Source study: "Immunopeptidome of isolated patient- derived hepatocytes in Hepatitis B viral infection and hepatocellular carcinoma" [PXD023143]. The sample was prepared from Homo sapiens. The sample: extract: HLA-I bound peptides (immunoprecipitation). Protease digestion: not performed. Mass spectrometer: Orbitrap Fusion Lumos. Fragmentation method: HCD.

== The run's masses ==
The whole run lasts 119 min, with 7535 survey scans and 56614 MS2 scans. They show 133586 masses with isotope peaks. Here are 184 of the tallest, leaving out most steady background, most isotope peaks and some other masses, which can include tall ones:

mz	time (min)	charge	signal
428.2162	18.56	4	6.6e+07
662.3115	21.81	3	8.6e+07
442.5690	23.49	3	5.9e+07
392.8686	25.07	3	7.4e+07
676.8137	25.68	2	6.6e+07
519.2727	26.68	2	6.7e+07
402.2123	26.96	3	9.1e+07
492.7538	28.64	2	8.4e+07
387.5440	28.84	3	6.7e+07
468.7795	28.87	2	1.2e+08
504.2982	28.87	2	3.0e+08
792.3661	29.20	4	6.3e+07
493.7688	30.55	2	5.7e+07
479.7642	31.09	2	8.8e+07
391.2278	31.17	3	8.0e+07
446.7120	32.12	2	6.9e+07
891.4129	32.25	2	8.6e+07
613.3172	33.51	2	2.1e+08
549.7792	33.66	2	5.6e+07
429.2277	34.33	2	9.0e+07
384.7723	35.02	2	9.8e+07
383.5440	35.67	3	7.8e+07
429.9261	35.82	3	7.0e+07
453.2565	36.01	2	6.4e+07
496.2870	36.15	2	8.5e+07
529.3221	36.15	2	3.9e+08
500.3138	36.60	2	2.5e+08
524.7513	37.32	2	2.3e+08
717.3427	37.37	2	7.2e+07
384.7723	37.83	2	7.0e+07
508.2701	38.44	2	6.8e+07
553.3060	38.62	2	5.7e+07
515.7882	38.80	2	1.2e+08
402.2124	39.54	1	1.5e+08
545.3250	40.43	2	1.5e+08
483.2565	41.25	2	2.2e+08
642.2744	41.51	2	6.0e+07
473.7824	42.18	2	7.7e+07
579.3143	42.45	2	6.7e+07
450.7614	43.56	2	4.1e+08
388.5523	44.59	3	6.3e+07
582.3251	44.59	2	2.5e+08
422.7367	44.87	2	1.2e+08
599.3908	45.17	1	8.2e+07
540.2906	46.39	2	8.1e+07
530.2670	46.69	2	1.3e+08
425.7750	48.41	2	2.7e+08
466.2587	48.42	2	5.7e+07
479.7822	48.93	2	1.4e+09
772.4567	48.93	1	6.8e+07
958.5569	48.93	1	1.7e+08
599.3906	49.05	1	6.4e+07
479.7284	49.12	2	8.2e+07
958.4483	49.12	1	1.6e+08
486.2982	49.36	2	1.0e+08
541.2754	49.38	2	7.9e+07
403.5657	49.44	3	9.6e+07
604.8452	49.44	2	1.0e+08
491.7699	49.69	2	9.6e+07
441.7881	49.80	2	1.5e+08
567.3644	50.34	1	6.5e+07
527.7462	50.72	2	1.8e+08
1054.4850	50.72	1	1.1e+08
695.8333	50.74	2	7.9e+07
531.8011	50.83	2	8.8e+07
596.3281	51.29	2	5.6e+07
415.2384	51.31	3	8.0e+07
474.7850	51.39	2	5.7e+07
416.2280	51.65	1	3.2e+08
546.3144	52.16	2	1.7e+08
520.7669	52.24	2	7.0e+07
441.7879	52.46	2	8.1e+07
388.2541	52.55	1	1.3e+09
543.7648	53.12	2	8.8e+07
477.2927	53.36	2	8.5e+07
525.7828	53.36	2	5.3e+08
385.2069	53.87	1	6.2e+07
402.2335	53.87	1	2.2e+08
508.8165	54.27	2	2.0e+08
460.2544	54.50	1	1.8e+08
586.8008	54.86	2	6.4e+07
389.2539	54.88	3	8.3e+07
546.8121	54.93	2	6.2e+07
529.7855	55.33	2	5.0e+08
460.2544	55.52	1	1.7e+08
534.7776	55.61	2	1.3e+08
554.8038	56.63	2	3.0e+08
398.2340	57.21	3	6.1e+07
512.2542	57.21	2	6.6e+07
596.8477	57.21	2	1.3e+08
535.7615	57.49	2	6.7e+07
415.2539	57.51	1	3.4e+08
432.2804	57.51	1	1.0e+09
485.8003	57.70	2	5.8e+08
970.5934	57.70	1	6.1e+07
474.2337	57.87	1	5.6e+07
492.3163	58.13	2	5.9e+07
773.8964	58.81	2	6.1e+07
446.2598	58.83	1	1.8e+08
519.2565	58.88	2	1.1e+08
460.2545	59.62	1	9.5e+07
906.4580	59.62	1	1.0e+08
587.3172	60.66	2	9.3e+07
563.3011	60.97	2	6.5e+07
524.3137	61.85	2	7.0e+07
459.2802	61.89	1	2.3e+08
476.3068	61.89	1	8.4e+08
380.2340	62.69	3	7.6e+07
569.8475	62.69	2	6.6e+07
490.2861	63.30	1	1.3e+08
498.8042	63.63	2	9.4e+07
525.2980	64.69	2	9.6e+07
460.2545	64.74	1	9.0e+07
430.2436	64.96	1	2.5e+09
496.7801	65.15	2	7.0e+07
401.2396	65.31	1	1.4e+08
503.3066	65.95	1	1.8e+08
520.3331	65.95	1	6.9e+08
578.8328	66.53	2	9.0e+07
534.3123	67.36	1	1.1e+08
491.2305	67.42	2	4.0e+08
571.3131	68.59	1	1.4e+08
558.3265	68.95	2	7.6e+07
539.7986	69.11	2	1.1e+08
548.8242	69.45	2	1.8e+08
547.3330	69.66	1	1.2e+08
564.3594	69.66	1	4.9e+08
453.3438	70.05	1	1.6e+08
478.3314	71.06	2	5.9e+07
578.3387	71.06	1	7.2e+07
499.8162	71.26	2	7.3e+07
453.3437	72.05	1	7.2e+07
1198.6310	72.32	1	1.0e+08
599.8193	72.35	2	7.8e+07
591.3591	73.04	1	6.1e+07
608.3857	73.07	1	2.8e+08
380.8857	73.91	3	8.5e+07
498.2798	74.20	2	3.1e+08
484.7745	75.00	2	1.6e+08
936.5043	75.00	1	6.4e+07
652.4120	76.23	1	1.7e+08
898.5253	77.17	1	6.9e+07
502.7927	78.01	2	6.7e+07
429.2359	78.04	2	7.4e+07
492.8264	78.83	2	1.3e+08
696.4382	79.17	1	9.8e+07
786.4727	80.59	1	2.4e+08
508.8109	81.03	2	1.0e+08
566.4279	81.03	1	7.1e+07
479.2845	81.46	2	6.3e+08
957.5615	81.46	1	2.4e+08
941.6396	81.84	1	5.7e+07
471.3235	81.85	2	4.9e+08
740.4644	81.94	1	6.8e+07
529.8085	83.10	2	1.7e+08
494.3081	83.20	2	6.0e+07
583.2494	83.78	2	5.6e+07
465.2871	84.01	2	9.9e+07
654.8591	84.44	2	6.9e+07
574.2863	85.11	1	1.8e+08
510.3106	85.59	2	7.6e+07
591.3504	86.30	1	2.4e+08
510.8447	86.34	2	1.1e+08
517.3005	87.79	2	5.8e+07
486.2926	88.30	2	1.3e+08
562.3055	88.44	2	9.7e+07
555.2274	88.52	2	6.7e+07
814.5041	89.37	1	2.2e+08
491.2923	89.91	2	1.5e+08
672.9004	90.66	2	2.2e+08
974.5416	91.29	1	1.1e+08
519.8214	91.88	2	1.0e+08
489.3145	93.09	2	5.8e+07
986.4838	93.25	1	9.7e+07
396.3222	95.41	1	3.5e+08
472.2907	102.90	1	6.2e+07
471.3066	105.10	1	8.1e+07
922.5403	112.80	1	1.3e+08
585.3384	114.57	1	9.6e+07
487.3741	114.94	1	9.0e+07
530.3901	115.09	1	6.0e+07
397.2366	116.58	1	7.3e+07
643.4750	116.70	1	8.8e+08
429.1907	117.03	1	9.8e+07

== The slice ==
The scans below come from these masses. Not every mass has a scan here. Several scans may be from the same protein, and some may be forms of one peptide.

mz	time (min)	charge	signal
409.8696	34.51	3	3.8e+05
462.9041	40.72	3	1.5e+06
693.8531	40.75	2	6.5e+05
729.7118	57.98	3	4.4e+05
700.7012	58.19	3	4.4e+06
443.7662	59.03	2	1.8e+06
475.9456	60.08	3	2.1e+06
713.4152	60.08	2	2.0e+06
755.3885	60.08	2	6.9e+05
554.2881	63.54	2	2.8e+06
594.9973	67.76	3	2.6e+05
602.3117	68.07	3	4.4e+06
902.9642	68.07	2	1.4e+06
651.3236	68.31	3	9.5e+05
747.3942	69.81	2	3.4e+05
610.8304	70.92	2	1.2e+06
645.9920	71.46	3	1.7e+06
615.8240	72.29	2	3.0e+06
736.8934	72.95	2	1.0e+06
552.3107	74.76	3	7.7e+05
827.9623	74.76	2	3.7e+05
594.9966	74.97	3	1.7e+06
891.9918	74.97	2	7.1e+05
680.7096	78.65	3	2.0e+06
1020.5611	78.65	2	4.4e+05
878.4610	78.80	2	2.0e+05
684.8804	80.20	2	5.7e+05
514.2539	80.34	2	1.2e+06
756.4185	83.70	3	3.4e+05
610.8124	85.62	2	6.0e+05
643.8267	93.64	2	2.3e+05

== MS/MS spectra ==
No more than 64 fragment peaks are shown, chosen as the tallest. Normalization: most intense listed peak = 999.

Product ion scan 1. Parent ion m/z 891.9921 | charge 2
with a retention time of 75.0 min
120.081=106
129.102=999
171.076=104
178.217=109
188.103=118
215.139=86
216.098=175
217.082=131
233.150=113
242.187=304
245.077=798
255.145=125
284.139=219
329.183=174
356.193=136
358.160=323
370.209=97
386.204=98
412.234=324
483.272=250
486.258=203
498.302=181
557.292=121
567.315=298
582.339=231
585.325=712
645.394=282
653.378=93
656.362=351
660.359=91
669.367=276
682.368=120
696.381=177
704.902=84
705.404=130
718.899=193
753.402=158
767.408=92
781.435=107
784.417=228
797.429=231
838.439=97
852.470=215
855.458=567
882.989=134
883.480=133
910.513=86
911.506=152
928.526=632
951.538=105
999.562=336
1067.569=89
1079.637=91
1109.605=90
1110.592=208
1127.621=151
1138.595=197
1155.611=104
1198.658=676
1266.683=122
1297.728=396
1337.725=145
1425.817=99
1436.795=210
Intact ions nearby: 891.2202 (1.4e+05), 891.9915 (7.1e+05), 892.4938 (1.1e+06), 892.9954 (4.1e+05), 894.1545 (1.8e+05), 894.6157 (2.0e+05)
Peptide matches:
* DELKVAQAPWKAVNTL, probability 0.99
From: Carbamoyl-phosphate synthase [ammonia], mitochondrial (CPS1, P31327)
Identified fragments: b2 = 245.077, b5 = 585.325, y11 = 1198.658, y8 = 928.526, b8 = 855.458, y12 = 1297.728, b6 = 656.362, y9 = 999.562, int PWK = 412.234, b3 = 358.160, int LK = 242.187, b5-H2O = 567.315, y6 = 645.394, b12(2+) = 669.367, int APWK = 483.272, int PWKAV = 582.339, b7 = 784.417, int PW = 284.139, b13 = 1436.795, y10-NH3 = 1110.592, b4 = 486.258, b10 = 1138.595, b13(2+) = 718.899, int PWKAVN = 696.381, int NT = 216.098, y3-H2O = 329.183, y8-NH3 = 911.506, y10 = 1127.621, b12 = 1337.725, p-H2O(2+) = 882.989, p-NH3(2+) = 883.480, a2 = 217.082, y13-NH3(2+)+i = 705.404, b11 = 1266.683, int NT-CO = 188.103, y2 = 233.150, y13 = 1425.817, int AVNT = 386.204, b8-NH3 = 838.439, int VAQA = 370.209, b12-H2O(2+) = 660.359, y10-H2O = 1109.605, y8-H2O = 910.513, y2-H2O = 215.139, y13-NH3(2+) = 704.902

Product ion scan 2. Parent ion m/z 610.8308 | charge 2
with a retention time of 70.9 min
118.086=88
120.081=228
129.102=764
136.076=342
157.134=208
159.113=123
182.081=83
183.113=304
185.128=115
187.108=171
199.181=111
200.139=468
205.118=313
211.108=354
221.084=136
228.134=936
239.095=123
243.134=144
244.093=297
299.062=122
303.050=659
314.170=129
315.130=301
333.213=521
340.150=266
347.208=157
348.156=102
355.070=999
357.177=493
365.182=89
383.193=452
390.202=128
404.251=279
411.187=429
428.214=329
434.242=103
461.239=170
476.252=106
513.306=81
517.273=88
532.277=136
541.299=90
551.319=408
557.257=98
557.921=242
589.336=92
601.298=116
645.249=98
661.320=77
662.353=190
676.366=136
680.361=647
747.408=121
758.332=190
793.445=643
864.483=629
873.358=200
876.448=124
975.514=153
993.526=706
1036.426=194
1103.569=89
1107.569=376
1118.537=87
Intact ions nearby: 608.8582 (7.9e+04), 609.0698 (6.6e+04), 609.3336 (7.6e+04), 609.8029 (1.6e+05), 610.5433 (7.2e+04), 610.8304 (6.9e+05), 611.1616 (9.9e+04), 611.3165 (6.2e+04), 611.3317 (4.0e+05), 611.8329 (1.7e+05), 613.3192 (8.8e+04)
Peptide matches:
* LNEALEFAKSV, probability 0.99
From: Carbamoyl-phosphate synthase [ammonia], mitochondrial (CPS1, P31327)
Identified fragments: b2 = 228.134, y9 = 993.526, y6 = 680.361, y7 = 793.445, y8 = 864.483, y3 = 333.213, b3 = 357.177, a2 = 200.139, b4-NH3 = 411.187, y5 = 551.319, y10 = 1107.569, b2-NH3 = 211.108, b4 = 428.214, y2 = 205.118, int NEA = 315.130, int NE = 244.093, y4 = 404.251, b3-NH3 = 340.150, imm F = 120.081, int AL-CO = 157.134, y6-H2O = 662.353, y2-H2O = 187.108, int ALEF = 461.239, int FAK = 347.208, y9-H2O = 975.514, int LE = 243.134, int EAL = 314.170, int LEF = 390.202, int AL = 185.128, int EFAK = 476.252, int FAKS = 434.242, int EFA = 348.156, b5 = 541.299, b10 = 1103.569, y1 = 118.086, a5 = 513.306

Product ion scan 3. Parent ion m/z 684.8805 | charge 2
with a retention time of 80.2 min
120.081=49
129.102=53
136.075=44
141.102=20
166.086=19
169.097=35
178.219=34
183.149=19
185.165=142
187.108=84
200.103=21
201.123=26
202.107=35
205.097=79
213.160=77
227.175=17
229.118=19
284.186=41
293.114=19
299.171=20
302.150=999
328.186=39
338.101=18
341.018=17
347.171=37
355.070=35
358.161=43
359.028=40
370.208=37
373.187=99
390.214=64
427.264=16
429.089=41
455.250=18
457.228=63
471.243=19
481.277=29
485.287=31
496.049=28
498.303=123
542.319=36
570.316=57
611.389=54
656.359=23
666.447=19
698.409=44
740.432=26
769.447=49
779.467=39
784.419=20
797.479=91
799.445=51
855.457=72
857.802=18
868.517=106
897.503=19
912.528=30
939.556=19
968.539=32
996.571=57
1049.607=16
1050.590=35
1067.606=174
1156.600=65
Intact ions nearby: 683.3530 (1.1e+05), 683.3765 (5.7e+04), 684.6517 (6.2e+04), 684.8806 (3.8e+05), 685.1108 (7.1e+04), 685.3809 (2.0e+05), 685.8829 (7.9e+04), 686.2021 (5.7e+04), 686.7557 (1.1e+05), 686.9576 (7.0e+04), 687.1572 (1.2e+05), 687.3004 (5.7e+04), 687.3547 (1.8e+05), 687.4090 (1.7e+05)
Peptide matches:
* VLDELKVAQAPW, probability 0.99
From: Carbamoyl-phosphate synthase [ammonia], mitochondrial (CPS1, P31327)
Identified fragments: y2 = 302.150, b10 = 1067.606, a2 = 185.165, b8 = 868.517, y3 = 373.187, b7 = 797.479, y1 = 205.097, b2 = 213.160, y10 = 1156.600, b4 = 457.228, b9 = 996.571, b5 = 570.316, y7 = 799.445, b6 = 698.409, int LDE = 358.161, b3 = 328.186, b7-H2O = 779.467, int VAQA = 370.208, a5 = 542.319, int AP = 169.097, b10-NH3 = 1050.590, y8 = 912.528, int LD-CO = 201.123, int AQ = 200.103, int VAQ = 299.171, int AP-CO = 141.102, int LD = 229.118, int LDEL = 471.243, int KVAQ = 427.264, b10-H2O = 1049.607

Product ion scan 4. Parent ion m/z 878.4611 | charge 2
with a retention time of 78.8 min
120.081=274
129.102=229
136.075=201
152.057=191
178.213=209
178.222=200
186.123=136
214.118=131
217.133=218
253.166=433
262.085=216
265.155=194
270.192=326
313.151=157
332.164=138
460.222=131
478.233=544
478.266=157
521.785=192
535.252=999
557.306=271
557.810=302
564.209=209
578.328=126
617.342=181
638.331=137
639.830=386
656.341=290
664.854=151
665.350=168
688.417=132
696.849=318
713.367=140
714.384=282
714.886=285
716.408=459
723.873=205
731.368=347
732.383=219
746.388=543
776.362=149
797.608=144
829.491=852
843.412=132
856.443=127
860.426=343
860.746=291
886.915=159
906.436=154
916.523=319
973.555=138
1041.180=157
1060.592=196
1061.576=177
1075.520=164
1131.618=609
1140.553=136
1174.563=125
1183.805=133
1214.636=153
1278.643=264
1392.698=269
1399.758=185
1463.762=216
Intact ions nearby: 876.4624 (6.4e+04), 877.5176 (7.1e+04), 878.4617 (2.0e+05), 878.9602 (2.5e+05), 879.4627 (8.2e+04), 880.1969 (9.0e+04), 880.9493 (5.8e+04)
Peptide matches:
* LRPSYVLSGSAM(+15.99)NVVF, probability 0.99
From: Carbamoyl-phosphate synthase [ammonia], mitochondrial (CPS1, P31327)
Identified fragments: b7 = 829.491, b11 = 1131.618, b14(2+) = 746.388, b6 = 716.408, b2-NH3 = 253.166, b12(2+) = 639.830, b2 = 270.192, b8 = 916.523, b13(2+) = 696.849, b11-H2O(2+)+i = 557.810, imm F = 120.081, b11-H2O(2+) = 557.306, b13 = 1392.698, b12 = 1278.643, int M(+15.99)N = 262.085, imm Y = 136.075, b10 = 1060.592, y2 = 265.155, b10-H2O(2+) = 521.785, b5 = 617.342, y4 = 478.266, b9 = 973.555, int NV-CO = 186.123, a6 = 688.417, int M(+15.99)NVV = 460.222, int NV = 214.118

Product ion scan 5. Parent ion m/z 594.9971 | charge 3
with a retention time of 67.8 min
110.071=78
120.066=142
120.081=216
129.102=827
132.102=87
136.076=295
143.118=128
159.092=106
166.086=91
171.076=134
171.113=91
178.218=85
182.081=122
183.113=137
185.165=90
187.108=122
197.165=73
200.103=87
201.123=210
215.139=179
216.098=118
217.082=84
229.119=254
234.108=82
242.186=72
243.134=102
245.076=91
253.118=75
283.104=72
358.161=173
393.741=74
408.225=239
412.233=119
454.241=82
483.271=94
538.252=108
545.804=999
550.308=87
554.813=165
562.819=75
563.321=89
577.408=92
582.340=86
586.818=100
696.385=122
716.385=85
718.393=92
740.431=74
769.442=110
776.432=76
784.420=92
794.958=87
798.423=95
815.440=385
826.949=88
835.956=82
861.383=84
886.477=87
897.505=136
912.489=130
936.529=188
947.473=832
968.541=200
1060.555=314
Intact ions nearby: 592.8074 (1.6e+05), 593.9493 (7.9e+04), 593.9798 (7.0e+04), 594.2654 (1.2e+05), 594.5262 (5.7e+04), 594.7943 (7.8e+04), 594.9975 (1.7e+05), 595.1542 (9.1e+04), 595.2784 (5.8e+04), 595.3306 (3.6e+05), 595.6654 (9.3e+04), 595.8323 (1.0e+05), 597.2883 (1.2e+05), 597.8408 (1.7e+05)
Peptide matches:
* LDELKVAQAPWKAVNT, probability 0.99
From: Carbamoyl-phosphate synthase [ammonia], mitochondrial (CPS1, P31327)
Identified fragments: y7 = 815.440, b2 = 229.119, y7(2+) = 408.225, a2 = 201.123, b9 = 968.541, b3 = 358.161, y1 = 120.066, b8 = 897.505, int PWKAVN = 696.385, int PWK = 412.233, y2-H2O = 216.098, b7 = 769.442, imm W = 159.092, int APWK = 483.271, y6 = 718.393, y8 = 886.477, int PWKAV = 582.340, y2-NH3 = 217.082, y2 = 234.108

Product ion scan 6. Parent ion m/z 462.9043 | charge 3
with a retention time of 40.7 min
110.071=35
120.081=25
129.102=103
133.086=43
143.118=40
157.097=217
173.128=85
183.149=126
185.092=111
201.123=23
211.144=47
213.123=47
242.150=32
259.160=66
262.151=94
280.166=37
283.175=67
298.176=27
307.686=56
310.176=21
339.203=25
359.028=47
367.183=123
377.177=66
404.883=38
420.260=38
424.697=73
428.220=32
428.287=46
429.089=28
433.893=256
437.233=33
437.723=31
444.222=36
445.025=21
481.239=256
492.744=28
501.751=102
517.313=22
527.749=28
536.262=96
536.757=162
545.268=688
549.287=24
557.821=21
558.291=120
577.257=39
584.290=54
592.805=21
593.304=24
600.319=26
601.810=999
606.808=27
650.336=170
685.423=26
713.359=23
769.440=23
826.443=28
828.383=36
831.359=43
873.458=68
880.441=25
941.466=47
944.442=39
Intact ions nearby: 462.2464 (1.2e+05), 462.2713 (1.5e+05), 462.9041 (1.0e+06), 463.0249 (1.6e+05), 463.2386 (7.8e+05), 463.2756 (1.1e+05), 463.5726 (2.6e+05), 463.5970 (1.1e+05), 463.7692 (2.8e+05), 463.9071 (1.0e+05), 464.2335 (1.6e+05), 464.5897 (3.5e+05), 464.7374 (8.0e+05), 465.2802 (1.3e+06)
Peptide matches:
* SPLQIDRAEDRS, probability 0.99
From: Carbamoyl-phosphate synthase [ammonia], mitochondrial (CPS1, P31327)
Identified fragments: y10(2+) = 601.810, y9(2+) = 545.268, y8(2+) = 481.239, y11(3+) = 433.893, a2 = 157.097, y11(2+) = 650.336, y9-NH3(2+) = 536.757, int PL-CO = 183.149, y6(2+) = 367.183, b2 = 185.092, y9-H2O(2+) = 536.262, y2 = 262.151, y7(2+) = 424.697, y3 = 377.177, int PL = 211.144, y7-NH3 = 831.359, y8-NH3 = 944.442, y5 = 577.257, b3-H2O = 280.166, int LQ = 242.150, b3 = 298.176, int PLQ = 339.203, y10-H2O(2+)+i = 593.304, y10-H2O(2+) = 592.805

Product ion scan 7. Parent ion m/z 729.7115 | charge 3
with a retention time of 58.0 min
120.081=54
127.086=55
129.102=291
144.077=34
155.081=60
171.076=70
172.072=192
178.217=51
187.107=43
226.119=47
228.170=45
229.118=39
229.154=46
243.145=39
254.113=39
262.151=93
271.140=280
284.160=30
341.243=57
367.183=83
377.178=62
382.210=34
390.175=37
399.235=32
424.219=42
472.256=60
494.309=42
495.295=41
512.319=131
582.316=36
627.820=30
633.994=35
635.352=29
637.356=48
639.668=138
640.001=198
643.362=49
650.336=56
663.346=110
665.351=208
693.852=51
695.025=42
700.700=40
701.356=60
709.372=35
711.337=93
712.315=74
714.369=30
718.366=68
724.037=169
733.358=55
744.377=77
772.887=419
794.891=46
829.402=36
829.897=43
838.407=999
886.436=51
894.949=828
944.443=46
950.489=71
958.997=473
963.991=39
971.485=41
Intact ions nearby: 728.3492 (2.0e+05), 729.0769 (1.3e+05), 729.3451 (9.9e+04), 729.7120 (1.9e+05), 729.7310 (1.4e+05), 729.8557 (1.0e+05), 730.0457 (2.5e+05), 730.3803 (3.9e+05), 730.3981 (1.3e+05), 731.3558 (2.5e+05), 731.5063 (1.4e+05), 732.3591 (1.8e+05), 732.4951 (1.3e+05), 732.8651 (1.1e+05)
Compared with scan 6, this peptide measures about 800.42 Da heavier. Recurring here: scan 6's y2, y3, y6(2+) and y11(2+).
Peptide matches:
* NGVKIMGTSPLQIDRAEDRS, probability 0.99
From: Carbamoyl-phosphate synthase [ammonia], mitochondrial (CPS1, P31327)
Identified fragments: y15(2+) = 838.407, y16(2+) = 894.949, y17(2+) = 958.997, y14(2+) = 772.887, b3 = 271.140, y17(3+)+i = 640.001, b2 = 172.072, p-NH3(3+) = 724.037, y17(3+) = 639.668, b5 = 512.319, y2 = 262.151, y6(2+) = 367.183, y13(2+) = 744.377, y17-NH3(2+) = 950.489, y3 = 377.178, y11(2+) = 650.336, y6 = 733.358, y12(2+) = 693.852, y16-NH3(2+) = 886.436, b6 = 643.362, y8-NH3 = 944.443, int VK = 228.170, y15-NH3(2+) = 829.897, b5-H2O = 494.309, b5-NH3 = 495.295, int ID = 229.118, b3-NH3 = 254.113, a3 = 243.145, y15-H2O(2+) = 829.402, b4-NH3 = 382.210, a2 = 144.077, b4 = 399.235

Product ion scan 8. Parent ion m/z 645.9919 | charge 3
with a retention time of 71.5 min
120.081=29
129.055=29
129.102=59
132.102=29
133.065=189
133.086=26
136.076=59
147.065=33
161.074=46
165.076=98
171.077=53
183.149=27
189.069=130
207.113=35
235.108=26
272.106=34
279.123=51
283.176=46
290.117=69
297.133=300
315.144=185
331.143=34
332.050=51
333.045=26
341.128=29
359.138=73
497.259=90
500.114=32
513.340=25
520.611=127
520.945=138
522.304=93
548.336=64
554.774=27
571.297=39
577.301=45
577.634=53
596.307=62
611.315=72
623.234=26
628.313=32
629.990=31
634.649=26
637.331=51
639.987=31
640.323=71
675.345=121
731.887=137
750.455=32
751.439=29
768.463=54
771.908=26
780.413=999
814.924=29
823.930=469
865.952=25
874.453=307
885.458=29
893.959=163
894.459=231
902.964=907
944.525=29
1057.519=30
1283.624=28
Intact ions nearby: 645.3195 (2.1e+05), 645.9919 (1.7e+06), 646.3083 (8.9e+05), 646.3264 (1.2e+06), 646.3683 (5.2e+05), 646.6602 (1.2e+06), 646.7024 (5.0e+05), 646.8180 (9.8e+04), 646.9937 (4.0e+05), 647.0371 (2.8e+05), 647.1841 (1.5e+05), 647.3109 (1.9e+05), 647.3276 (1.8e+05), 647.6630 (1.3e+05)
Peptide matches:
* MGTSPLQIDRAEDRSIF, probability 0.99
From: Carbamoyl-phosphate synthase [ammonia], mitochondrial (CPS1, P31327)
Identified fragments: y13(2+) = 780.413, y16(2+) = 902.964, y14(2+) = 823.930, y15(2+) = 874.453, y16-NH3(2+) = 894.459, y16-H2O(2+) = 893.959, y12(2+) = 731.887, b2 = 189.069, y11(2+) = 675.345, y4 = 522.304, y8(2+) = 497.259, b4-H2O = 359.138, y10(2+) = 611.315, p-NH3(3+) = 640.323, b3 = 290.117, y5 = 637.331, a2 = 161.074, b3-H2O = 272.106, p-H2O(3+) = 639.987, imm F = 120.081, y14-H2O(2+) = 814.924, y9(2+) = 554.774

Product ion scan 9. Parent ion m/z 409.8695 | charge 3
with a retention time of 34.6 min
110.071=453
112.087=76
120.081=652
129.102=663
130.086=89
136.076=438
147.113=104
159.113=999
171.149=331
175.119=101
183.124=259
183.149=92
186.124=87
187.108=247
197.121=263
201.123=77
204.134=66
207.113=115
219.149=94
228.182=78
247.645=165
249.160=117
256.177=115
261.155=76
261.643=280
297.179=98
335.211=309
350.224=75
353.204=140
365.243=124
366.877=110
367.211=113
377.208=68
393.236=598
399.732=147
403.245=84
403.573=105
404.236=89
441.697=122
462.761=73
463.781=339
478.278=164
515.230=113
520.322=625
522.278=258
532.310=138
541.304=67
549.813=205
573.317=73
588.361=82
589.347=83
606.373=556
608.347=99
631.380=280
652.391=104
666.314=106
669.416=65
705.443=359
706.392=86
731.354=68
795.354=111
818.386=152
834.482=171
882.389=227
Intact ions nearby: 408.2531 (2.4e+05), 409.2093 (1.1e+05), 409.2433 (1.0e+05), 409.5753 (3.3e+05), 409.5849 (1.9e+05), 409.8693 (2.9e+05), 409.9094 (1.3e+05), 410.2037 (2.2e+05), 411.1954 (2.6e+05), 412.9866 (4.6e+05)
Peptide matches:
* VVFSEDEM(+15.99)KK, probability 0.90
From: Carbamoyl-phosphate synthase [ammonia], mitochondrial (CPS1, P31327)
Identified fragments: y1-H2O = 129.102, imm F = 120.081, a2 = 171.149, y7 = 882.389, y7-CH4SO = 818.386, y7(2+) = 441.697, y8(2+) = 515.230, y6 = 795.354, y5 = 666.314, y1 = 147.113, y3-H2O = 404.236, y1-NH3 = 130.086, y6-CH4SO = 731.354

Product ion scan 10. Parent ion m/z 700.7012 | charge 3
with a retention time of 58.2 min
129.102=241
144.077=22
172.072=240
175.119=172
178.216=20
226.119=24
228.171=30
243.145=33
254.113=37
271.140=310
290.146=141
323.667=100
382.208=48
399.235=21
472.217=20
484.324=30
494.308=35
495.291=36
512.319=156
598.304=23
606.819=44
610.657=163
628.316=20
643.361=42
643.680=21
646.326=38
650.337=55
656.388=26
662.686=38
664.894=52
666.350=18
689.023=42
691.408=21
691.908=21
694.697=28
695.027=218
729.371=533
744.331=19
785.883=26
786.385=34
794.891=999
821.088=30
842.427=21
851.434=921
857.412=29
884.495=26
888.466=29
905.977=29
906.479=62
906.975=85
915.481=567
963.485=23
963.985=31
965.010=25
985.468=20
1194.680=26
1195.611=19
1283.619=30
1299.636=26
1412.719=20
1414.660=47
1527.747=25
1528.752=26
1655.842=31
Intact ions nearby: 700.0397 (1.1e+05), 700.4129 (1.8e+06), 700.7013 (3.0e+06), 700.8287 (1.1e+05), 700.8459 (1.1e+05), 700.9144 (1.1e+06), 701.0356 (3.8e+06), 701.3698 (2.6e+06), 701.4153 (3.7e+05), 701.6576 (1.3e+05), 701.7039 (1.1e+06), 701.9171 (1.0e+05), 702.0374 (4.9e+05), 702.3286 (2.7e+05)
Compared with scan 7, this peptide measures about 87.03 Da lighter. The peaks in common include that scan's b2, b3, b4, b5 and b6. Shifted by that mass, divided by the ion's charge: scan 7's y2 to 175.119 (y1 here), y3 to 290.146 (y2 here), y6 to 646.326 (y5 here), y6(2+) to 323.667 (y5(2+) here), y11(2+) to 606.819 (y10(2+) here).
Peptide matches:
* NGVKIMGTSPLQIDRAEDR, probability 0.99
From: Carbamoyl-phosphate synthase [ammonia], mitochondrial (CPS1, P31327)
Identified fragments: y14(2+) = 794.891, y15(2+) = 851.434, y16(2+) = 915.481, y13(2+) = 729.371, b3 = 271.140, b2 = 172.072, p-NH3(3+) = 695.027, y1 = 175.119, y16(3+) = 610.657, b5 = 512.319, y2 = 290.146, y5(2+) = 323.667, y16-NH3(2+) = 906.975, y16-H2O(2+) = 906.479, y11(2+) = 650.337, b4-NH3 = 382.208, y10(2+) = 606.819, b6 = 643.361, y18(3+) = 662.686, y5 = 646.326, b3-NH3 = 254.113, b5-NH3 = 495.291, b5-H2O = 494.308, y14-NH3(2+) = 786.385, a3 = 243.145, b18(2+)+i = 963.985, a5 = 484.324, int VK = 228.171, y7-NH3 = 857.412, b9 = 888.466, b17(2+) = 905.977, p-H2O(3+) = 694.697, y14-H2O(2+) = 785.883, y17(2+) = 965.010, b18(2+) = 963.485, y10-NH3(2+) = 598.304, a2 = 144.077, y17(3+) = 643.680, b4 = 399.235, y15-H2O(2+) = 842.427, y8-NH3 = 985.468, y4-H2O = 472.217, y5-H2O = 628.316, y6-NH3 = 744.331, y10-NH3 = 1195.611

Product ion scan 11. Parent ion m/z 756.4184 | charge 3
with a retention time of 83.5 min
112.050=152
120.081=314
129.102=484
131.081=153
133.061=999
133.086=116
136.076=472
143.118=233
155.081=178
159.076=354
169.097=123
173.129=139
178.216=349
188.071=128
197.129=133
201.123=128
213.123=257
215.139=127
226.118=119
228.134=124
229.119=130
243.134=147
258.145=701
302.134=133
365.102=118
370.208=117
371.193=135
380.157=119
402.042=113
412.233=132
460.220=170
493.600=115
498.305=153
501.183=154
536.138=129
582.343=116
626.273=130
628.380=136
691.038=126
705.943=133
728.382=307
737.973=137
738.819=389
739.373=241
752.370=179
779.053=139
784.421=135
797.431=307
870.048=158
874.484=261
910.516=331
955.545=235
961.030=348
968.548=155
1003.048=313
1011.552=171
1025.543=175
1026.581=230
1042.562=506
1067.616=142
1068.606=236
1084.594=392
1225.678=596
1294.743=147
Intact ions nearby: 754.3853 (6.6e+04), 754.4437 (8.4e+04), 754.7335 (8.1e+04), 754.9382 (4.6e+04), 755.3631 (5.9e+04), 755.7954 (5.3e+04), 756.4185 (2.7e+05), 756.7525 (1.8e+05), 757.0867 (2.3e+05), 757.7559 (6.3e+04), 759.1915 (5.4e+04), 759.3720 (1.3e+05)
Peptide matches:
* SAVLDELKVAQAPWKAVNTLN, probability 0.90
From: Carbamoyl-phosphate synthase [ammonia], mitochondrial (CPS1, P31327)
Identified fragments: y1 = 133.061, b3 = 258.145, b12 = 1225.678, y9 = 1042.562, b2 = 159.076, b18(2+) = 961.030, b19-NH3(2+) = 1003.048, b7 = 728.382, b9 = 955.545, b10 = 1026.581, y9-NH3 = 1025.543, b19(2+) = 1011.552, a2 = 131.081, int PWK = 412.233, y2-NH3 = 229.119, y2-H2O = 228.134, int VAQA = 370.208, int PWKAV = 582.343

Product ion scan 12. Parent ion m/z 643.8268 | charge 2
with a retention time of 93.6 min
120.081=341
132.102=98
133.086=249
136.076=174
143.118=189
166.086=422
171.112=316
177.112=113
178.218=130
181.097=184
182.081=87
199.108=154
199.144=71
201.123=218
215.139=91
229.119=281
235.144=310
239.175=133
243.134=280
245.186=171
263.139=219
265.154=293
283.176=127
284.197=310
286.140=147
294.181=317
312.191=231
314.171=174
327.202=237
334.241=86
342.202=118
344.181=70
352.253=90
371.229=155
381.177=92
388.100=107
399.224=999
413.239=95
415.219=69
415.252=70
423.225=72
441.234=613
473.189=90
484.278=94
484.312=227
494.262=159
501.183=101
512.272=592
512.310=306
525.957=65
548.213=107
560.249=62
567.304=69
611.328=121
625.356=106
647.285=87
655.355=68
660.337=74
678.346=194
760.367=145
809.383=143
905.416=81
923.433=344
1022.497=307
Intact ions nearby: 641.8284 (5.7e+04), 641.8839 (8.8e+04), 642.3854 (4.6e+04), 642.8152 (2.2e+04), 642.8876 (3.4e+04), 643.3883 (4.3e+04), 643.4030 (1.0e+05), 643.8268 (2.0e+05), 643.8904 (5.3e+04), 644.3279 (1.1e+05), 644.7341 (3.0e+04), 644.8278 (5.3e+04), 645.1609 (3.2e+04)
Compared with scan 4, the neutral mass is about 469.27 Da lighter. Recurring here: scan 4's y2. Moved by the same mass: that scan's b12 to 809.383 (b8 here), b13 to 923.433 (b9 here).
Peptide matches:
* YVLSGSAMNVVF, probability 0.95
From: Carbamoyl-phosphate synthase [ammonia], mitochondrial (CPS1, P31327)
Identified fragments: y1 = 166.086, b9 = 923.433, imm F = 120.081, a2 = 235.144, b10 = 1022.497, y2 = 265.154, b2 = 263.139, b7 = 678.346, imm Y = 136.076, b8 = 809.383, b9-H2O = 905.416, b7-H2O = 660.337

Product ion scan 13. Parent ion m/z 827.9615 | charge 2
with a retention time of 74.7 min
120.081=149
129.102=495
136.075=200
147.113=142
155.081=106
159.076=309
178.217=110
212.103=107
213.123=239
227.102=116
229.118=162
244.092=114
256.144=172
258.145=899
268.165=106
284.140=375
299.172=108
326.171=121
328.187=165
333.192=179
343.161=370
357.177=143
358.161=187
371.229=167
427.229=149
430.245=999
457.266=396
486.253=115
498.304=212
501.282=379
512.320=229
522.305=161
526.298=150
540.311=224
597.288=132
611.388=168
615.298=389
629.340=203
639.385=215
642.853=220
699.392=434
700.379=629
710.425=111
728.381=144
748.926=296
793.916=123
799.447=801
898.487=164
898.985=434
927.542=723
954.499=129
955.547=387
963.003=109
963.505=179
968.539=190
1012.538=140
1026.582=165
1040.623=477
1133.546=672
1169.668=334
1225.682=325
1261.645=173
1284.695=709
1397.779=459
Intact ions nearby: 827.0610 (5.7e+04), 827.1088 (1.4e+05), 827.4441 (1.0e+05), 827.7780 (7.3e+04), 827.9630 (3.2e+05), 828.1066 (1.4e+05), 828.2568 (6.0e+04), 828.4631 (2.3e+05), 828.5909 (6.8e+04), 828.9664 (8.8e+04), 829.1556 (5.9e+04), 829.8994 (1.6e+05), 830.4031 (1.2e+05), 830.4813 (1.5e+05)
Against scan 11, this peptide measures about 612.32 Da lighter. Recurring here: that scan's b2, b3, b7, b9, b10 and b12. Moved by the same mass: scan 11's y9 to 430.245 (y3 here).
Peptide matches:
* SAVLDELKVAQAPWK, probability 0.99
From: Carbamoyl-phosphate synthase [ammonia], mitochondrial (CPS1, P31327)
Identified fragments: y3 = 430.245, b3 = 258.145, y7 = 799.447, y8 = 927.542, y11 = 1284.695, y6 = 700.379, y1-H2O = 129.102, y9 = 1040.623, y12 = 1397.779, y12(2+) = 699.392, b6 = 615.298, b9 = 955.547, y4 = 501.282, int PW = 284.140, y10 = 1169.668, b12 = 1225.682, b2 = 159.076, y13(2+) = 748.926, y11(2+) = 642.853, y5 = 629.340, int LDE = 358.161, y2 = 333.192, int PW-CO = 256.144, b4 = 371.229, int VLD = 328.187, b10 = 1026.582, int LD = 229.118, b7 = 728.381, y1 = 147.113, b6-H2O = 597.288, b5 = 486.253, int VAQ = 299.172

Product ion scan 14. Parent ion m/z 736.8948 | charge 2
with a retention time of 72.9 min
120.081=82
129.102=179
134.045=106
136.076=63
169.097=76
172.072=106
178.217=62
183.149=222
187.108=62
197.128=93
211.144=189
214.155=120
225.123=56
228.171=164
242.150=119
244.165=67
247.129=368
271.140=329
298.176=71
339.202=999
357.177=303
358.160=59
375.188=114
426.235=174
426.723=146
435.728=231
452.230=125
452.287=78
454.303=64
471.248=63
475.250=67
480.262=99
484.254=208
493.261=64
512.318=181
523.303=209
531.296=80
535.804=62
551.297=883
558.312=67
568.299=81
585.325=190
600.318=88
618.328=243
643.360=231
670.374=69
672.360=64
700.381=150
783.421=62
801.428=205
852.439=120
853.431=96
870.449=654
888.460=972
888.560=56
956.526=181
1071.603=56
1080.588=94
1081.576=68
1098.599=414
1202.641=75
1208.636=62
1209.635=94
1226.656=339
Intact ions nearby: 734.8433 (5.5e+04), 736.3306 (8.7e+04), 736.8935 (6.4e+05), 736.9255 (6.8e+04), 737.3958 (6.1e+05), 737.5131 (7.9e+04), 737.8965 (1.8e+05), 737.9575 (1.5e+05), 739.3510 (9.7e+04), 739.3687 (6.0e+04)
Against scan 10, this peptide measures about 627.31 Da lighter. Recurring here: that scan's b2, b3, b5, b6 and b9.
Peptide matches:
* NGVKIMGTSPLQID, probability 0.99
From: Carbamoyl-phosphate synthase [ammonia], mitochondrial (CPS1, P31327)
Identified fragments: int PLQ = 339.202, b9 = 888.460, b9-H2O = 870.449, b11 = 1098.599, y2 = 247.129, b12 = 1226.656, b3 = 271.140, y3-H2O = 357.177, b9-H2O(2+) = 435.728, b6 = 643.360, int PL-CO = 183.149, b10-H2O(2+) = 484.254, b8 = 801.428, y5 = 585.325, int PL = 211.144, b5 = 512.318, int SPLQ = 426.235, int VK = 228.171, b7 = 700.381, int LQ-CO = 214.155, int LQ = 242.150, y3 = 375.188, b2 = 172.072, y1 = 134.045, b11-H2O = 1080.588, b12-NH3 = 1209.635, y5-NH3 = 568.299, int PLQI = 452.287, y11 = 1202.641, int SPL = 298.176, b13(2+) = 670.374, b11-NH3 = 1081.576, b10(2+) = 493.261, y6 = 672.360, y4-NH3 = 471.248, b12-H2O = 1208.636, b8-H2O = 783.421, y3-NH3 = 358.160

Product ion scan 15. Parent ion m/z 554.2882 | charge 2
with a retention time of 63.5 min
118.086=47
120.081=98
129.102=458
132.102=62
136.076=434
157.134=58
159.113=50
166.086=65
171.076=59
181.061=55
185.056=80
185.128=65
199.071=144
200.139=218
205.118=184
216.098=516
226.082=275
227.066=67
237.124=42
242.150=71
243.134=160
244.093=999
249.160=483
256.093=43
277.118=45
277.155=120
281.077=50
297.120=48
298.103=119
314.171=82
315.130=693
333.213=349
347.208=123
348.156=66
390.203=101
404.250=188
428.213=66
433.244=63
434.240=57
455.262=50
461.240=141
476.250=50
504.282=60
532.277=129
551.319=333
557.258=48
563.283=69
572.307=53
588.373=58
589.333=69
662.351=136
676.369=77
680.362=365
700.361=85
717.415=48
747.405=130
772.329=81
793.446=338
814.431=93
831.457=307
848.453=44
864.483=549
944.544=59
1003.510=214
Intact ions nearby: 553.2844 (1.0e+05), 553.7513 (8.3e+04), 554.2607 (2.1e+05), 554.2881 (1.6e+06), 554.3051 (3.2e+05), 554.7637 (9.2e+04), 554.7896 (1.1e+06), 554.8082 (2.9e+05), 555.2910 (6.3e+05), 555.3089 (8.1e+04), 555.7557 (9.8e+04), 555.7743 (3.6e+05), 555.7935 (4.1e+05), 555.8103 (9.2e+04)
Compared with scan 2, the neutral mass is about 113.09 Da lighter. Recurring here: scan 2's y1, y2, y3, y4, y5, y6, y7 and y8. Moved by the same mass: scan 2's b3 to 244.093 (b2 here), b4 to 315.130 (b3 here), b5 to 428.213 (b4 here).
Peptide matches:
* NEALEFAKSV, probability 0.99
From: Carbamoyl-phosphate synthase [ammonia], mitochondrial (CPS1, P31327)
Identified fragments: b2 = 244.093, b3 = 315.130, y8 = 864.483, a2 = 216.098, y6 = 680.362, y3 = 333.213, y7 = 793.446, y5 = 551.319, b2-H2O = 226.082, int AK = 200.139, y4 = 404.250, y2 = 205.118, int LE = 243.134, int ALEF = 461.240, y6-H2O = 662.351, int FAK = 347.208, b3-NH3 = 298.103, int LEF = 390.203, imm F = 120.081, int EAL = 314.171, b2-NH3 = 227.066, int EFA = 348.156, b4 = 428.213, int AL = 185.128, int AL-CO = 157.134, int FAKS = 434.240, int EFAK = 476.250, b3-H2O = 297.120, b5 = 557.258, y1 = 118.086, int EF = 277.118

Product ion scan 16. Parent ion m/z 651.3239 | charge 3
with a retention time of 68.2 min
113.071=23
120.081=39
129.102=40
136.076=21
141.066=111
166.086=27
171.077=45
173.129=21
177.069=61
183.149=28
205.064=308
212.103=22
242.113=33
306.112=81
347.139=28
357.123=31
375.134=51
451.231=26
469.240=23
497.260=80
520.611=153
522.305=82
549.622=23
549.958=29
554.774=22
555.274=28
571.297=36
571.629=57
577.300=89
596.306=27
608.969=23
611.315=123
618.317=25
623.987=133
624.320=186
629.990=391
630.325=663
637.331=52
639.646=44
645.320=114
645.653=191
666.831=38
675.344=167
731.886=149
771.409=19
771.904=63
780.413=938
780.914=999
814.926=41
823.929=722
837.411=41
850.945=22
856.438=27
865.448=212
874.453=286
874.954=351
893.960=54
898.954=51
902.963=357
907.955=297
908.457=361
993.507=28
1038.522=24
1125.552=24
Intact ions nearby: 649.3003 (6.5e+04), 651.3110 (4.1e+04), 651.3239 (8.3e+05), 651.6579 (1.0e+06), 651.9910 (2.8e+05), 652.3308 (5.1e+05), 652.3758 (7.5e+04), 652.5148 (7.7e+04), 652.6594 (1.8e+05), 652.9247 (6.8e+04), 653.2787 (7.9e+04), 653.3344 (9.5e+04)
Compared with scan 8, this peptide measures about 16.00 Da heavier. Recurring here: scan 8's y9(2+), y10(2+), y11(2+), y12(2+), y13(2+), y14(2+), y15(2+) and y16(2+). Moved by the same mass: scan 8's b2 to 205.064, b3 to 306.112.
Peptide matches:
* M(+15.99)GTSPLQIDRAEDRSIF, probability 0.99
From: Carbamoyl-phosphate synthase [ammonia], mitochondrial (CPS1, P31327)
Identified fragments: y13(2+)+i = 780.914, y13(2+) = 780.413, y14(2+) = 823.929, p-CH4SO(3+)+i = 630.325, p-CH4SO(3+) = 629.990, y16(2+) = 902.963, y15(2+)+i = 874.954, b2 = 205.064, y15(2+) = 874.453, y15-H2O(2+) = 865.448, p-NH3(3+) = 645.653, y11(2+) = 675.344, y12(2+) = 731.886, y10(2+) = 611.315, p-H2O(3+) = 645.320, b2-CH4SO = 141.066, y4 = 522.305, b3 = 306.112, y8(2+) = 497.260, y13-NH3(2+) = 771.904, a2 = 177.069, y16-H2O(2+) = 893.960, y5 = 637.331, b4-H2O = 375.134, y7 = 837.411, y14-H2O(2+) = 814.926, imm F = 120.081, y11-NH3(2+) = 666.831, b3-CH4SO = 242.113, y14(3+)+i = 549.958, y9(2+)+i = 555.274, y8 = 993.507, y1 = 166.086, y14(3+) = 549.622, y9(2+) = 554.774, y13-H2O(2+) = 771.409

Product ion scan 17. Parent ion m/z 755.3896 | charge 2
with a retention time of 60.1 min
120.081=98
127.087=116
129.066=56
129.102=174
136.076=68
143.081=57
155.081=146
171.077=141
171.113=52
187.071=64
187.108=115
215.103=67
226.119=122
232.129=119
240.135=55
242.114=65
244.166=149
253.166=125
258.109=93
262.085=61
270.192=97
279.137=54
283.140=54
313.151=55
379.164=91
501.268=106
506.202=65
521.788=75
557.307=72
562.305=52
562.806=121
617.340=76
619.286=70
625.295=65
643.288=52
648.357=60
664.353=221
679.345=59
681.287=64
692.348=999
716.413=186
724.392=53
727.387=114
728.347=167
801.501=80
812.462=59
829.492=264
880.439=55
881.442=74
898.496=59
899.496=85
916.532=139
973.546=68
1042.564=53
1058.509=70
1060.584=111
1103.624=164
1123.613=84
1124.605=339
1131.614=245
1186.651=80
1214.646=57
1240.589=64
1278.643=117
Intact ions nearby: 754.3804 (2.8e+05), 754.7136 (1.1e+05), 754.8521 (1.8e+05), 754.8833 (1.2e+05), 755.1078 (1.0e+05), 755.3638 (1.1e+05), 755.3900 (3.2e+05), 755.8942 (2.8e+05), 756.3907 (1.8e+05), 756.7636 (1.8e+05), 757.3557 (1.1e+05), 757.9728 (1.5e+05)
Against scan 4, the neutral mass is about 246.14 Da lighter. Shared peaks include that scan's b5, b6, b7, b8, b9, b10, b11 and b12. Moved by the same mass: scan 4's y4 to 232.129 (y2 here).
Peptide matches:
* LRPSYVLSGSAM(+15.99)NV, probability 0.99
From: Carbamoyl-phosphate synthase [ammonia], mitochondrial (CPS1, P31327)
Identified fragments: b7 = 829.492, b11 = 1131.614, b6 = 716.413, a11 = 1103.624, b8 = 916.532, b2-NH3 = 253.166, y2 = 232.129, b12 = 1278.643, b10 = 1060.584, b2 = 270.192, y3 = 379.164, b8-NH3 = 899.496, a7 = 801.501, b5 = 617.340, b10-H2O(2+) = 521.788, b11-H2O(2+) = 557.307, b9 = 973.546, imm Y = 136.076, y2-NH3 = 215.103, y12 = 1240.589, y7 = 681.287, b7-NH3 = 812.462, b12-CH4SO = 1214.646, b10-H2O = 1042.564

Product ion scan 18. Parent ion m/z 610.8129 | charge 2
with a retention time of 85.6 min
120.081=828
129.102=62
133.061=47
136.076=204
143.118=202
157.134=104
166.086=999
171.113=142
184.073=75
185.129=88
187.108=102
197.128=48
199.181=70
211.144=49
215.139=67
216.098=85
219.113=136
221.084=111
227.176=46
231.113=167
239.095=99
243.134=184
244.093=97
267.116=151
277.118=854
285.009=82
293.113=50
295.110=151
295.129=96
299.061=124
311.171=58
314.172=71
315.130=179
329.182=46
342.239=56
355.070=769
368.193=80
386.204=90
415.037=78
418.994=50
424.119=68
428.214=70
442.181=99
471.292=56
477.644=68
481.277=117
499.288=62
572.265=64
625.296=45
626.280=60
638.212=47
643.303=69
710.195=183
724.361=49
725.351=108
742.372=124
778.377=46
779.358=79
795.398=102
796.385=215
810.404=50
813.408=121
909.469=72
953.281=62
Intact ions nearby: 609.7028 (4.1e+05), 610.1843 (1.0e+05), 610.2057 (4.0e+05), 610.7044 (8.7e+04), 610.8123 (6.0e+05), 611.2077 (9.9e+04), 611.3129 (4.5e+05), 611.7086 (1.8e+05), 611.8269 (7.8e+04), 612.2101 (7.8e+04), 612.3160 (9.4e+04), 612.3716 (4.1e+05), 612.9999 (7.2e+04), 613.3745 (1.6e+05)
Peptide matches:
* AVNTLNEALEF, probability 0.99
From: Carbamoyl-phosphate synthase [ammonia], mitochondrial (CPS1, P31327)
Identified fragments: y1 = 166.086, y2-H2O = 277.118, imm F = 120.081, b8-NH3 = 796.385, a2 = 143.118, int LE = 243.134, int NEA = 315.130, b2 = 171.113, b7 = 742.372, b8 = 813.408, b5-H2O = 481.277, b7-NH3 = 725.351, int AL-CO = 157.134, b8-H2O = 795.398, int NE = 244.093, y2 = 295.129, b4 = 386.204, int AL = 185.129, int NT = 216.098, b4-H2O = 368.193, b9-NH3 = 909.469, int EAL = 314.172, int LNEA = 428.214, int TL = 215.139, b5 = 499.288, int NTL-H2O = 311.171, a5 = 471.292, b7-H2O = 724.361, int TL-H2O = 197.128, int NTL = 329.182

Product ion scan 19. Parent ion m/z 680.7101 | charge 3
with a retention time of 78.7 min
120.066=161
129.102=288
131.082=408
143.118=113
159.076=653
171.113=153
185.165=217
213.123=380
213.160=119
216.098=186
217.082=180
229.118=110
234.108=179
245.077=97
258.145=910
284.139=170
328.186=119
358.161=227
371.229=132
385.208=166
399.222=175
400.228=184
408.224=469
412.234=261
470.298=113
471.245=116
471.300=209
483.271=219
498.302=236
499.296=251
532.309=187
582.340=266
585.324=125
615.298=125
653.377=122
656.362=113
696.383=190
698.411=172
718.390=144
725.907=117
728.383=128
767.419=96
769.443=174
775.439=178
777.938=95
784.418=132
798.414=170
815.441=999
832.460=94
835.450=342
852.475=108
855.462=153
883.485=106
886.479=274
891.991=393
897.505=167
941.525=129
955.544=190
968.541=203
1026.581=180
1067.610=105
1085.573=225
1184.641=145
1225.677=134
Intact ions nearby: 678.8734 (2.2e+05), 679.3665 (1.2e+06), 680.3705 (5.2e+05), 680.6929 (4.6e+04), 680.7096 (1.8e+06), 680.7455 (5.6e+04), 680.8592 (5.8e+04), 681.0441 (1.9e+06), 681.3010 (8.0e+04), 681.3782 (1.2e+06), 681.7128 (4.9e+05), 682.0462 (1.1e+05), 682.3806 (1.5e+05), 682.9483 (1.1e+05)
Compared with scan 11, the neutral mass is about 227.12 Da lighter. The peaks in common include scan 11's b2, b3, b7, b9, b10 and b12. Moved by the same mass: scan 11's y9 to 815.441 (y7 here).
Peptide matches:
* SAVLDELKVAQAPWKAVNT, probability 0.99
From: Carbamoyl-phosphate synthase [ammonia], mitochondrial (CPS1, P31327)
Identified fragments: y7 = 815.441, b3 = 258.145, b2 = 159.076, y7(2+) = 408.224, a2 = 131.082, y16(2+) = 891.991, y15(2+) = 835.450, y8 = 886.479, int PWKAV = 582.340, int PWK = 412.234, int LDE = 358.161, y10 = 1085.573, int APWK = 483.271, int VL-CO = 185.165, b9 = 955.544, int PWKAVN = 696.383, y5 = 532.309, y2-H2O = 216.098, y2-NH3 = 217.082, b10 = 1026.581, y2 = 234.108, y7-H2O(2+) = 399.222, int PW = 284.139, y7-NH3 = 798.414, y1 = 120.066, int AV = 171.113, y11 = 1184.641, y6 = 718.390, b12 = 1225.677, b4 = 371.229, y17(2+) = 941.525, b7 = 728.383, b6 = 615.298, int VL = 213.160, int VLD = 328.186, int LDEL = 471.245, int AV-CO = 143.118, int ELKV = 470.298, int LD = 229.118, y16-NH3(2+) = 883.485, int DE = 245.077, y14(2+) = 777.938

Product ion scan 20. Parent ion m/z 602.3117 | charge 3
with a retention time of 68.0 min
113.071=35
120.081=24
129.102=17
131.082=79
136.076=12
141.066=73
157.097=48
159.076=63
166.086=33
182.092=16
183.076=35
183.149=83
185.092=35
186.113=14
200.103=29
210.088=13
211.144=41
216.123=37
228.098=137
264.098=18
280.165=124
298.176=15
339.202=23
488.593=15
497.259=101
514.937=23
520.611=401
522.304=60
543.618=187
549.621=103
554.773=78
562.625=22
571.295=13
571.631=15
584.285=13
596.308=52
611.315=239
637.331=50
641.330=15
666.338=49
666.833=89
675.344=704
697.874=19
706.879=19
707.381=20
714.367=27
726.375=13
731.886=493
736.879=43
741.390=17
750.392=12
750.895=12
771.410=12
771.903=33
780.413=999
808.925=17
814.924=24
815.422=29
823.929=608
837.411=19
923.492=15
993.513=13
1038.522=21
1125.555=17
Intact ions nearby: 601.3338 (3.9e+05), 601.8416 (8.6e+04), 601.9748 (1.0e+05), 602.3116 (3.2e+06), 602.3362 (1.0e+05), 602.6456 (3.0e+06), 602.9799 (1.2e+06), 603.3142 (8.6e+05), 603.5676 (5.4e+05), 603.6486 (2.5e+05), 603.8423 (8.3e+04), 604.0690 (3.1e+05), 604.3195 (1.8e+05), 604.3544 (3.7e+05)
Compared with scan 8, the neutral mass is about 131.04 Da lighter. Recurring here: that scan's y5, y8(2+), y9(2+), y10(2+), y11(2+), y12(2+), y13(2+) and y14(2+). Shifted by that mass: that scan's b3 to 159.076 (b2 here).
Peptide matches:
* GTSPLQIDRAEDRSIF, probability 0.99
From: Carbamoyl-phosphate synthase [ammonia], mitochondrial (CPS1, P31327)
Identified fragments: y13(2+) = 780.413, y11(2+) = 675.344, y14(2+) = 823.929, y12(2+) = 731.886, y13(3+) = 520.611, y10(2+) = 611.315, b3-H2O = 228.098, int SPL-H2O = 280.165, y14(3+) = 549.621, y8(2+) = 497.259, y11-NH3(2+) = 666.833, int PL-CO = 183.149, a2 = 131.082, y9(2+) = 554.773, b2-H2O = 141.066, b2 = 159.076, y4 = 522.304, p-H2O(3+) = 596.308, y5 = 637.331, y11-H2O(2+) = 666.338, int SP-CO = 157.097, int PL = 211.144, int SP = 185.092, y13-NH3(2+) = 771.903, y1 = 166.086, y14-NH3(2+) = 815.422, y14-H2O(2+) = 814.924, imm F = 120.081, int PLQ = 339.202, y7 = 837.411, int SPL = 298.176, y8 = 993.513, y13-H2O(2+) = 771.410

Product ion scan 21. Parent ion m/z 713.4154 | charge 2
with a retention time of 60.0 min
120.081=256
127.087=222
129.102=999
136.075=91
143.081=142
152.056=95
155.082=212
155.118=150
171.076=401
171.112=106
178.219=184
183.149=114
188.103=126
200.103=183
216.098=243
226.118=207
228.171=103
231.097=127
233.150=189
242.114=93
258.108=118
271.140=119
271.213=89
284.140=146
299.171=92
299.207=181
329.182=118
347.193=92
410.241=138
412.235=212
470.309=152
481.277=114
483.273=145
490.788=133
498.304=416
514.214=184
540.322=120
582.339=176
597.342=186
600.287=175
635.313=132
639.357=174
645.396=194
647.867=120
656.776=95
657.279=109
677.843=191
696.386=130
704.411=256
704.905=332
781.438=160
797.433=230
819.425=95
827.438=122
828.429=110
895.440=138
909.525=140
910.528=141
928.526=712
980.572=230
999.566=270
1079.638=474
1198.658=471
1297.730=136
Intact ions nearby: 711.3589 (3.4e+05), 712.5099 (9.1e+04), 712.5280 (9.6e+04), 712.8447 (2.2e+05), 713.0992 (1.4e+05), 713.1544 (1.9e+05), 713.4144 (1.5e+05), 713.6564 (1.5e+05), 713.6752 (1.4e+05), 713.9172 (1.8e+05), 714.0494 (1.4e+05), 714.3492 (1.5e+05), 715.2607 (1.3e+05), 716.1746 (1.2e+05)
Compared with scan 1, the neutral mass is about 357.15 Da lighter. The peaks in common include that scan's y2, y6, y8, y9, y11 and y12. Moved by the same mass: that scan's b5 to 228.171 (b2 here), b6 to 299.207 (b3 here), b8 to 498.304 (b5 here), b10 to 781.438 (b7 here), b11 to 909.525 (b8 here).
Peptide matches:
* KVAQAPWKAVNTL, probability 0.99
From: Carbamoyl-phosphate synthase [ammonia], mitochondrial (CPS1, P31327)
Identified fragments: y8 = 928.526, b10 = 1079.638, y11 = 1198.658, b5 = 498.304, p-NH3(2+) = 704.905, y9 = 999.566, p-H2O(2+) = 704.411, int NT = 216.098, b9 = 980.572, int PWK = 412.235, y6 = 645.396, y2 = 233.150, b11(2+) = 597.342, int AQ = 200.103, b3 = 299.207, int PWKAV = 582.339, b12-NH3(2+) = 639.357, b7 = 781.438, a5 = 470.309, int PW = 284.140, int APWK = 483.273, b8+i = 910.528, b8 = 909.525, b4-NH3 = 410.241, y12 = 1297.730, b9(2+) = 490.788, int PWKAVN = 696.386, int NT-CO = 188.103, b10(2+) = 540.322, b12(2+) = 647.867, int AQA = 271.140, y3-H2O = 329.182, b5-NH3 = 481.277, int VA = 171.112, b2 = 228.171, y3 = 347.193, int VAQ = 299.171, a3 = 271.213

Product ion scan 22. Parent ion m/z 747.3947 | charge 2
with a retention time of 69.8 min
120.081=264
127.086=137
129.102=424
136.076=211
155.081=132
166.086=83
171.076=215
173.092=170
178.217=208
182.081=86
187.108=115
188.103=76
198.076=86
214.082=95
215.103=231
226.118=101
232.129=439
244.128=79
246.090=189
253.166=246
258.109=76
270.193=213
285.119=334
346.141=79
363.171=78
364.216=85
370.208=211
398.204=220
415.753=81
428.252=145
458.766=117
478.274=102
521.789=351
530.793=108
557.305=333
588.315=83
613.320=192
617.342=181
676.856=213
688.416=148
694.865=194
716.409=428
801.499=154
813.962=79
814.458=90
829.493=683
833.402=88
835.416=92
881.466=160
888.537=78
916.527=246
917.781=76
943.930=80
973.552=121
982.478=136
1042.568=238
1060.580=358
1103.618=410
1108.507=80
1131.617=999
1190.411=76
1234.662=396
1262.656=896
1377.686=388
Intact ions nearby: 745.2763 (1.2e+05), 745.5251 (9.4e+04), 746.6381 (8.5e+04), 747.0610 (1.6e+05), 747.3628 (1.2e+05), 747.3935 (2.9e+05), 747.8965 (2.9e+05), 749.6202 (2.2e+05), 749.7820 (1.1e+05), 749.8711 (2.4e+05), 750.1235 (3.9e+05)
Compared with scan 17, this peptide measures about 15.99 Da lighter. The peaks in common include that scan's b5, b6, b7, b8, b9, b10, b11 and y2. Moved by the same mass: that scan's b12 to 1262.656, y3 to 363.171.
Peptide matches:
* LRPSYVLSGSAMNV, probability 0.99
From: Carbamoyl-phosphate synthase [ammonia], mitochondrial (CPS1, P31327)
Identified fragments: b11 = 1131.617, b12 = 1262.656, b7 = 829.493, y2 = 232.129, b6 = 716.409, a11 = 1103.618, a12 = 1234.662, b10 = 1060.580, b10-H2O(2+) = 521.789, b11-H2O(2+) = 557.305, b2-NH3 = 253.166, b8 = 916.527, b10-H2O = 1042.568, y2-NH3 = 215.103, b2 = 270.193, imm Y = 136.076, int MN = 246.090, b5 = 617.342, a7 = 801.499, a6 = 688.416, b9 = 973.552, b8(2+) = 458.766, b10(2+) = 530.793, b9-H2O(2+) = 478.274, y3-NH3 = 346.141, y3 = 363.171

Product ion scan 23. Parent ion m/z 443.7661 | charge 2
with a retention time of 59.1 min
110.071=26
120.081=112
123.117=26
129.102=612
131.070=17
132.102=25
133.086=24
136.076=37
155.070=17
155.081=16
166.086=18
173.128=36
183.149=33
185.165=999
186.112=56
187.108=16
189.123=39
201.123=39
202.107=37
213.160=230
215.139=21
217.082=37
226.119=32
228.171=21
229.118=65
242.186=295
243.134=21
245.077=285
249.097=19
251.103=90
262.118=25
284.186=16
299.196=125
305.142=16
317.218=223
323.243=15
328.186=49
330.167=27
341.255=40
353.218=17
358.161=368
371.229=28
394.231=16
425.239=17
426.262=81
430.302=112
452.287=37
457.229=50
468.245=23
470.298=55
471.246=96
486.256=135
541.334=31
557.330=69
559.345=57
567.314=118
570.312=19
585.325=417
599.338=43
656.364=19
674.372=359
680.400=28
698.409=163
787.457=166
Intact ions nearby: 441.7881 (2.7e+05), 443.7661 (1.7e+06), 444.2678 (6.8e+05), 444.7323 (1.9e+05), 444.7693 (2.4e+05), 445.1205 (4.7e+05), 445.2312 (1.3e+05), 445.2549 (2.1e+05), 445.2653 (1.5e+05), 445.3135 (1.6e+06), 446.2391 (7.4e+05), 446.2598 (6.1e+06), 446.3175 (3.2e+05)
Relative to scan 3, this peptide measures about 482.23 Da lighter. Recurring here: that scan's b2, b3, b4, b5 and b6. Shifted by that mass: that scan's y7 to 317.218 (y3 here), y8 to 430.302 (y4 here), y10 to 674.372 (y6 here).
Peptide matches:
* VLDELKVA, probability 0.95
From: Carbamoyl-phosphate synthase [ammonia], mitochondrial (CPS1, P31327)
Identified fragments: a2 = 185.165, int LDE = 358.161, y6 = 674.372, int LK = 242.186, int DE = 245.077, b2 = 213.160, y3 = 317.218, y7 = 787.457, b6 = 698.409, int DELK = 486.256, y4 = 430.302, int LDEL = 471.246, int LD = 229.118, y5 = 559.345, int ELKV = 470.298, b4 = 457.229, b3 = 328.186, int LKV = 341.255, int LD-CO = 201.123, y2 = 189.123, int DE-CO = 217.082, y5-H2O = 541.334, b6-H2O = 680.400, int ELK = 371.229, int EL = 243.134, int KV = 228.171, int EL-CO = 215.139, b5 = 570.312, y6-H2O = 656.364, int ELK-H2O = 353.218, y7(2+) = 394.231

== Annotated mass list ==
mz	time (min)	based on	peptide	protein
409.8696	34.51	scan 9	VVFSEDEM(+15.99)KK	CPS1
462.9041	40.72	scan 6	SPLQIDRAEDRS	CPS1
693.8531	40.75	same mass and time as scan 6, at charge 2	SPLQIDRAEDRS	CPS1
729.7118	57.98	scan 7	NGVKIMGTSPLQIDRAEDRS	CPS1
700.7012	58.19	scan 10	NGVKIMGTSPLQIDRAEDR	CPS1
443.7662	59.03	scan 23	VLDELKVA	CPS1
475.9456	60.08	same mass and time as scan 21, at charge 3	KVAQAPWKAVNTL	CPS1
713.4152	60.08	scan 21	KVAQAPWKAVNTL	CPS1
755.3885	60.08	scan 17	LRPSYVLSGSAM(+15.99)NV	CPS1
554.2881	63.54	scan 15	NEALEFAKSV	CPS1
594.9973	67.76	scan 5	LDELKVAQAPWKAVNT	CPS1
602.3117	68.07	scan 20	GTSPLQIDRAEDRSIF	CPS1
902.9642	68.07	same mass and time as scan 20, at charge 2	GTSPLQIDRAEDRSIF	CPS1
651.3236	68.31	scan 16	M(+15.99)GTSPLQIDRAEDRSIF	CPS1
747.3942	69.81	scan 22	LRPSYVLSGSAMNV	CPS1
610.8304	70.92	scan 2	LNEALEFAKSV	CPS1
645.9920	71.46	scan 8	MGTSPLQIDRAEDRSIF	CPS1
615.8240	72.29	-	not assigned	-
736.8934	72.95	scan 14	NGVKIMGTSPLQID	CPS1
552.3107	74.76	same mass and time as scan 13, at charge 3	SAVLDELKVAQAPWK	CPS1
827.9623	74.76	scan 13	SAVLDELKVAQAPWK	CPS1
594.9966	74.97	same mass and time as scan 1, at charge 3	DELKVAQAPWKAVNTL	CPS1
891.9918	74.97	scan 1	DELKVAQAPWKAVNTL	CPS1
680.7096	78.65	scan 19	SAVLDELKVAQAPWKAVNT	CPS1
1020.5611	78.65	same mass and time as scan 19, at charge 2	SAVLDELKVAQAPWKAVNT	CPS1
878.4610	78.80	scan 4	LRPSYVLSGSAM(+15.99)NVVF	CPS1
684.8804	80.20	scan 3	VLDELKVAQAPW	CPS1
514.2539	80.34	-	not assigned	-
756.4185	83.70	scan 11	SAVLDELKVAQAPWKAVNTLN	CPS1
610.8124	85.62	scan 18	AVNTLNEALEF	CPS1
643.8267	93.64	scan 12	YVLSGSAMNVVF	CPS1

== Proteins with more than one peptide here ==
- Scans 1, 2, 3, 4, 5, 6, 7, 8, 9, 10, 11, 12, 13, 14, 15, 16, 17, 18, 19, 20, 21, 22 and 23: 21 peptides of Carbamoyl-phosphate synthase [ammonia], mitochondrial (CPS1, P31327). These scans cover residues 1071-1122 and 1128-1150 of its 1500 residues.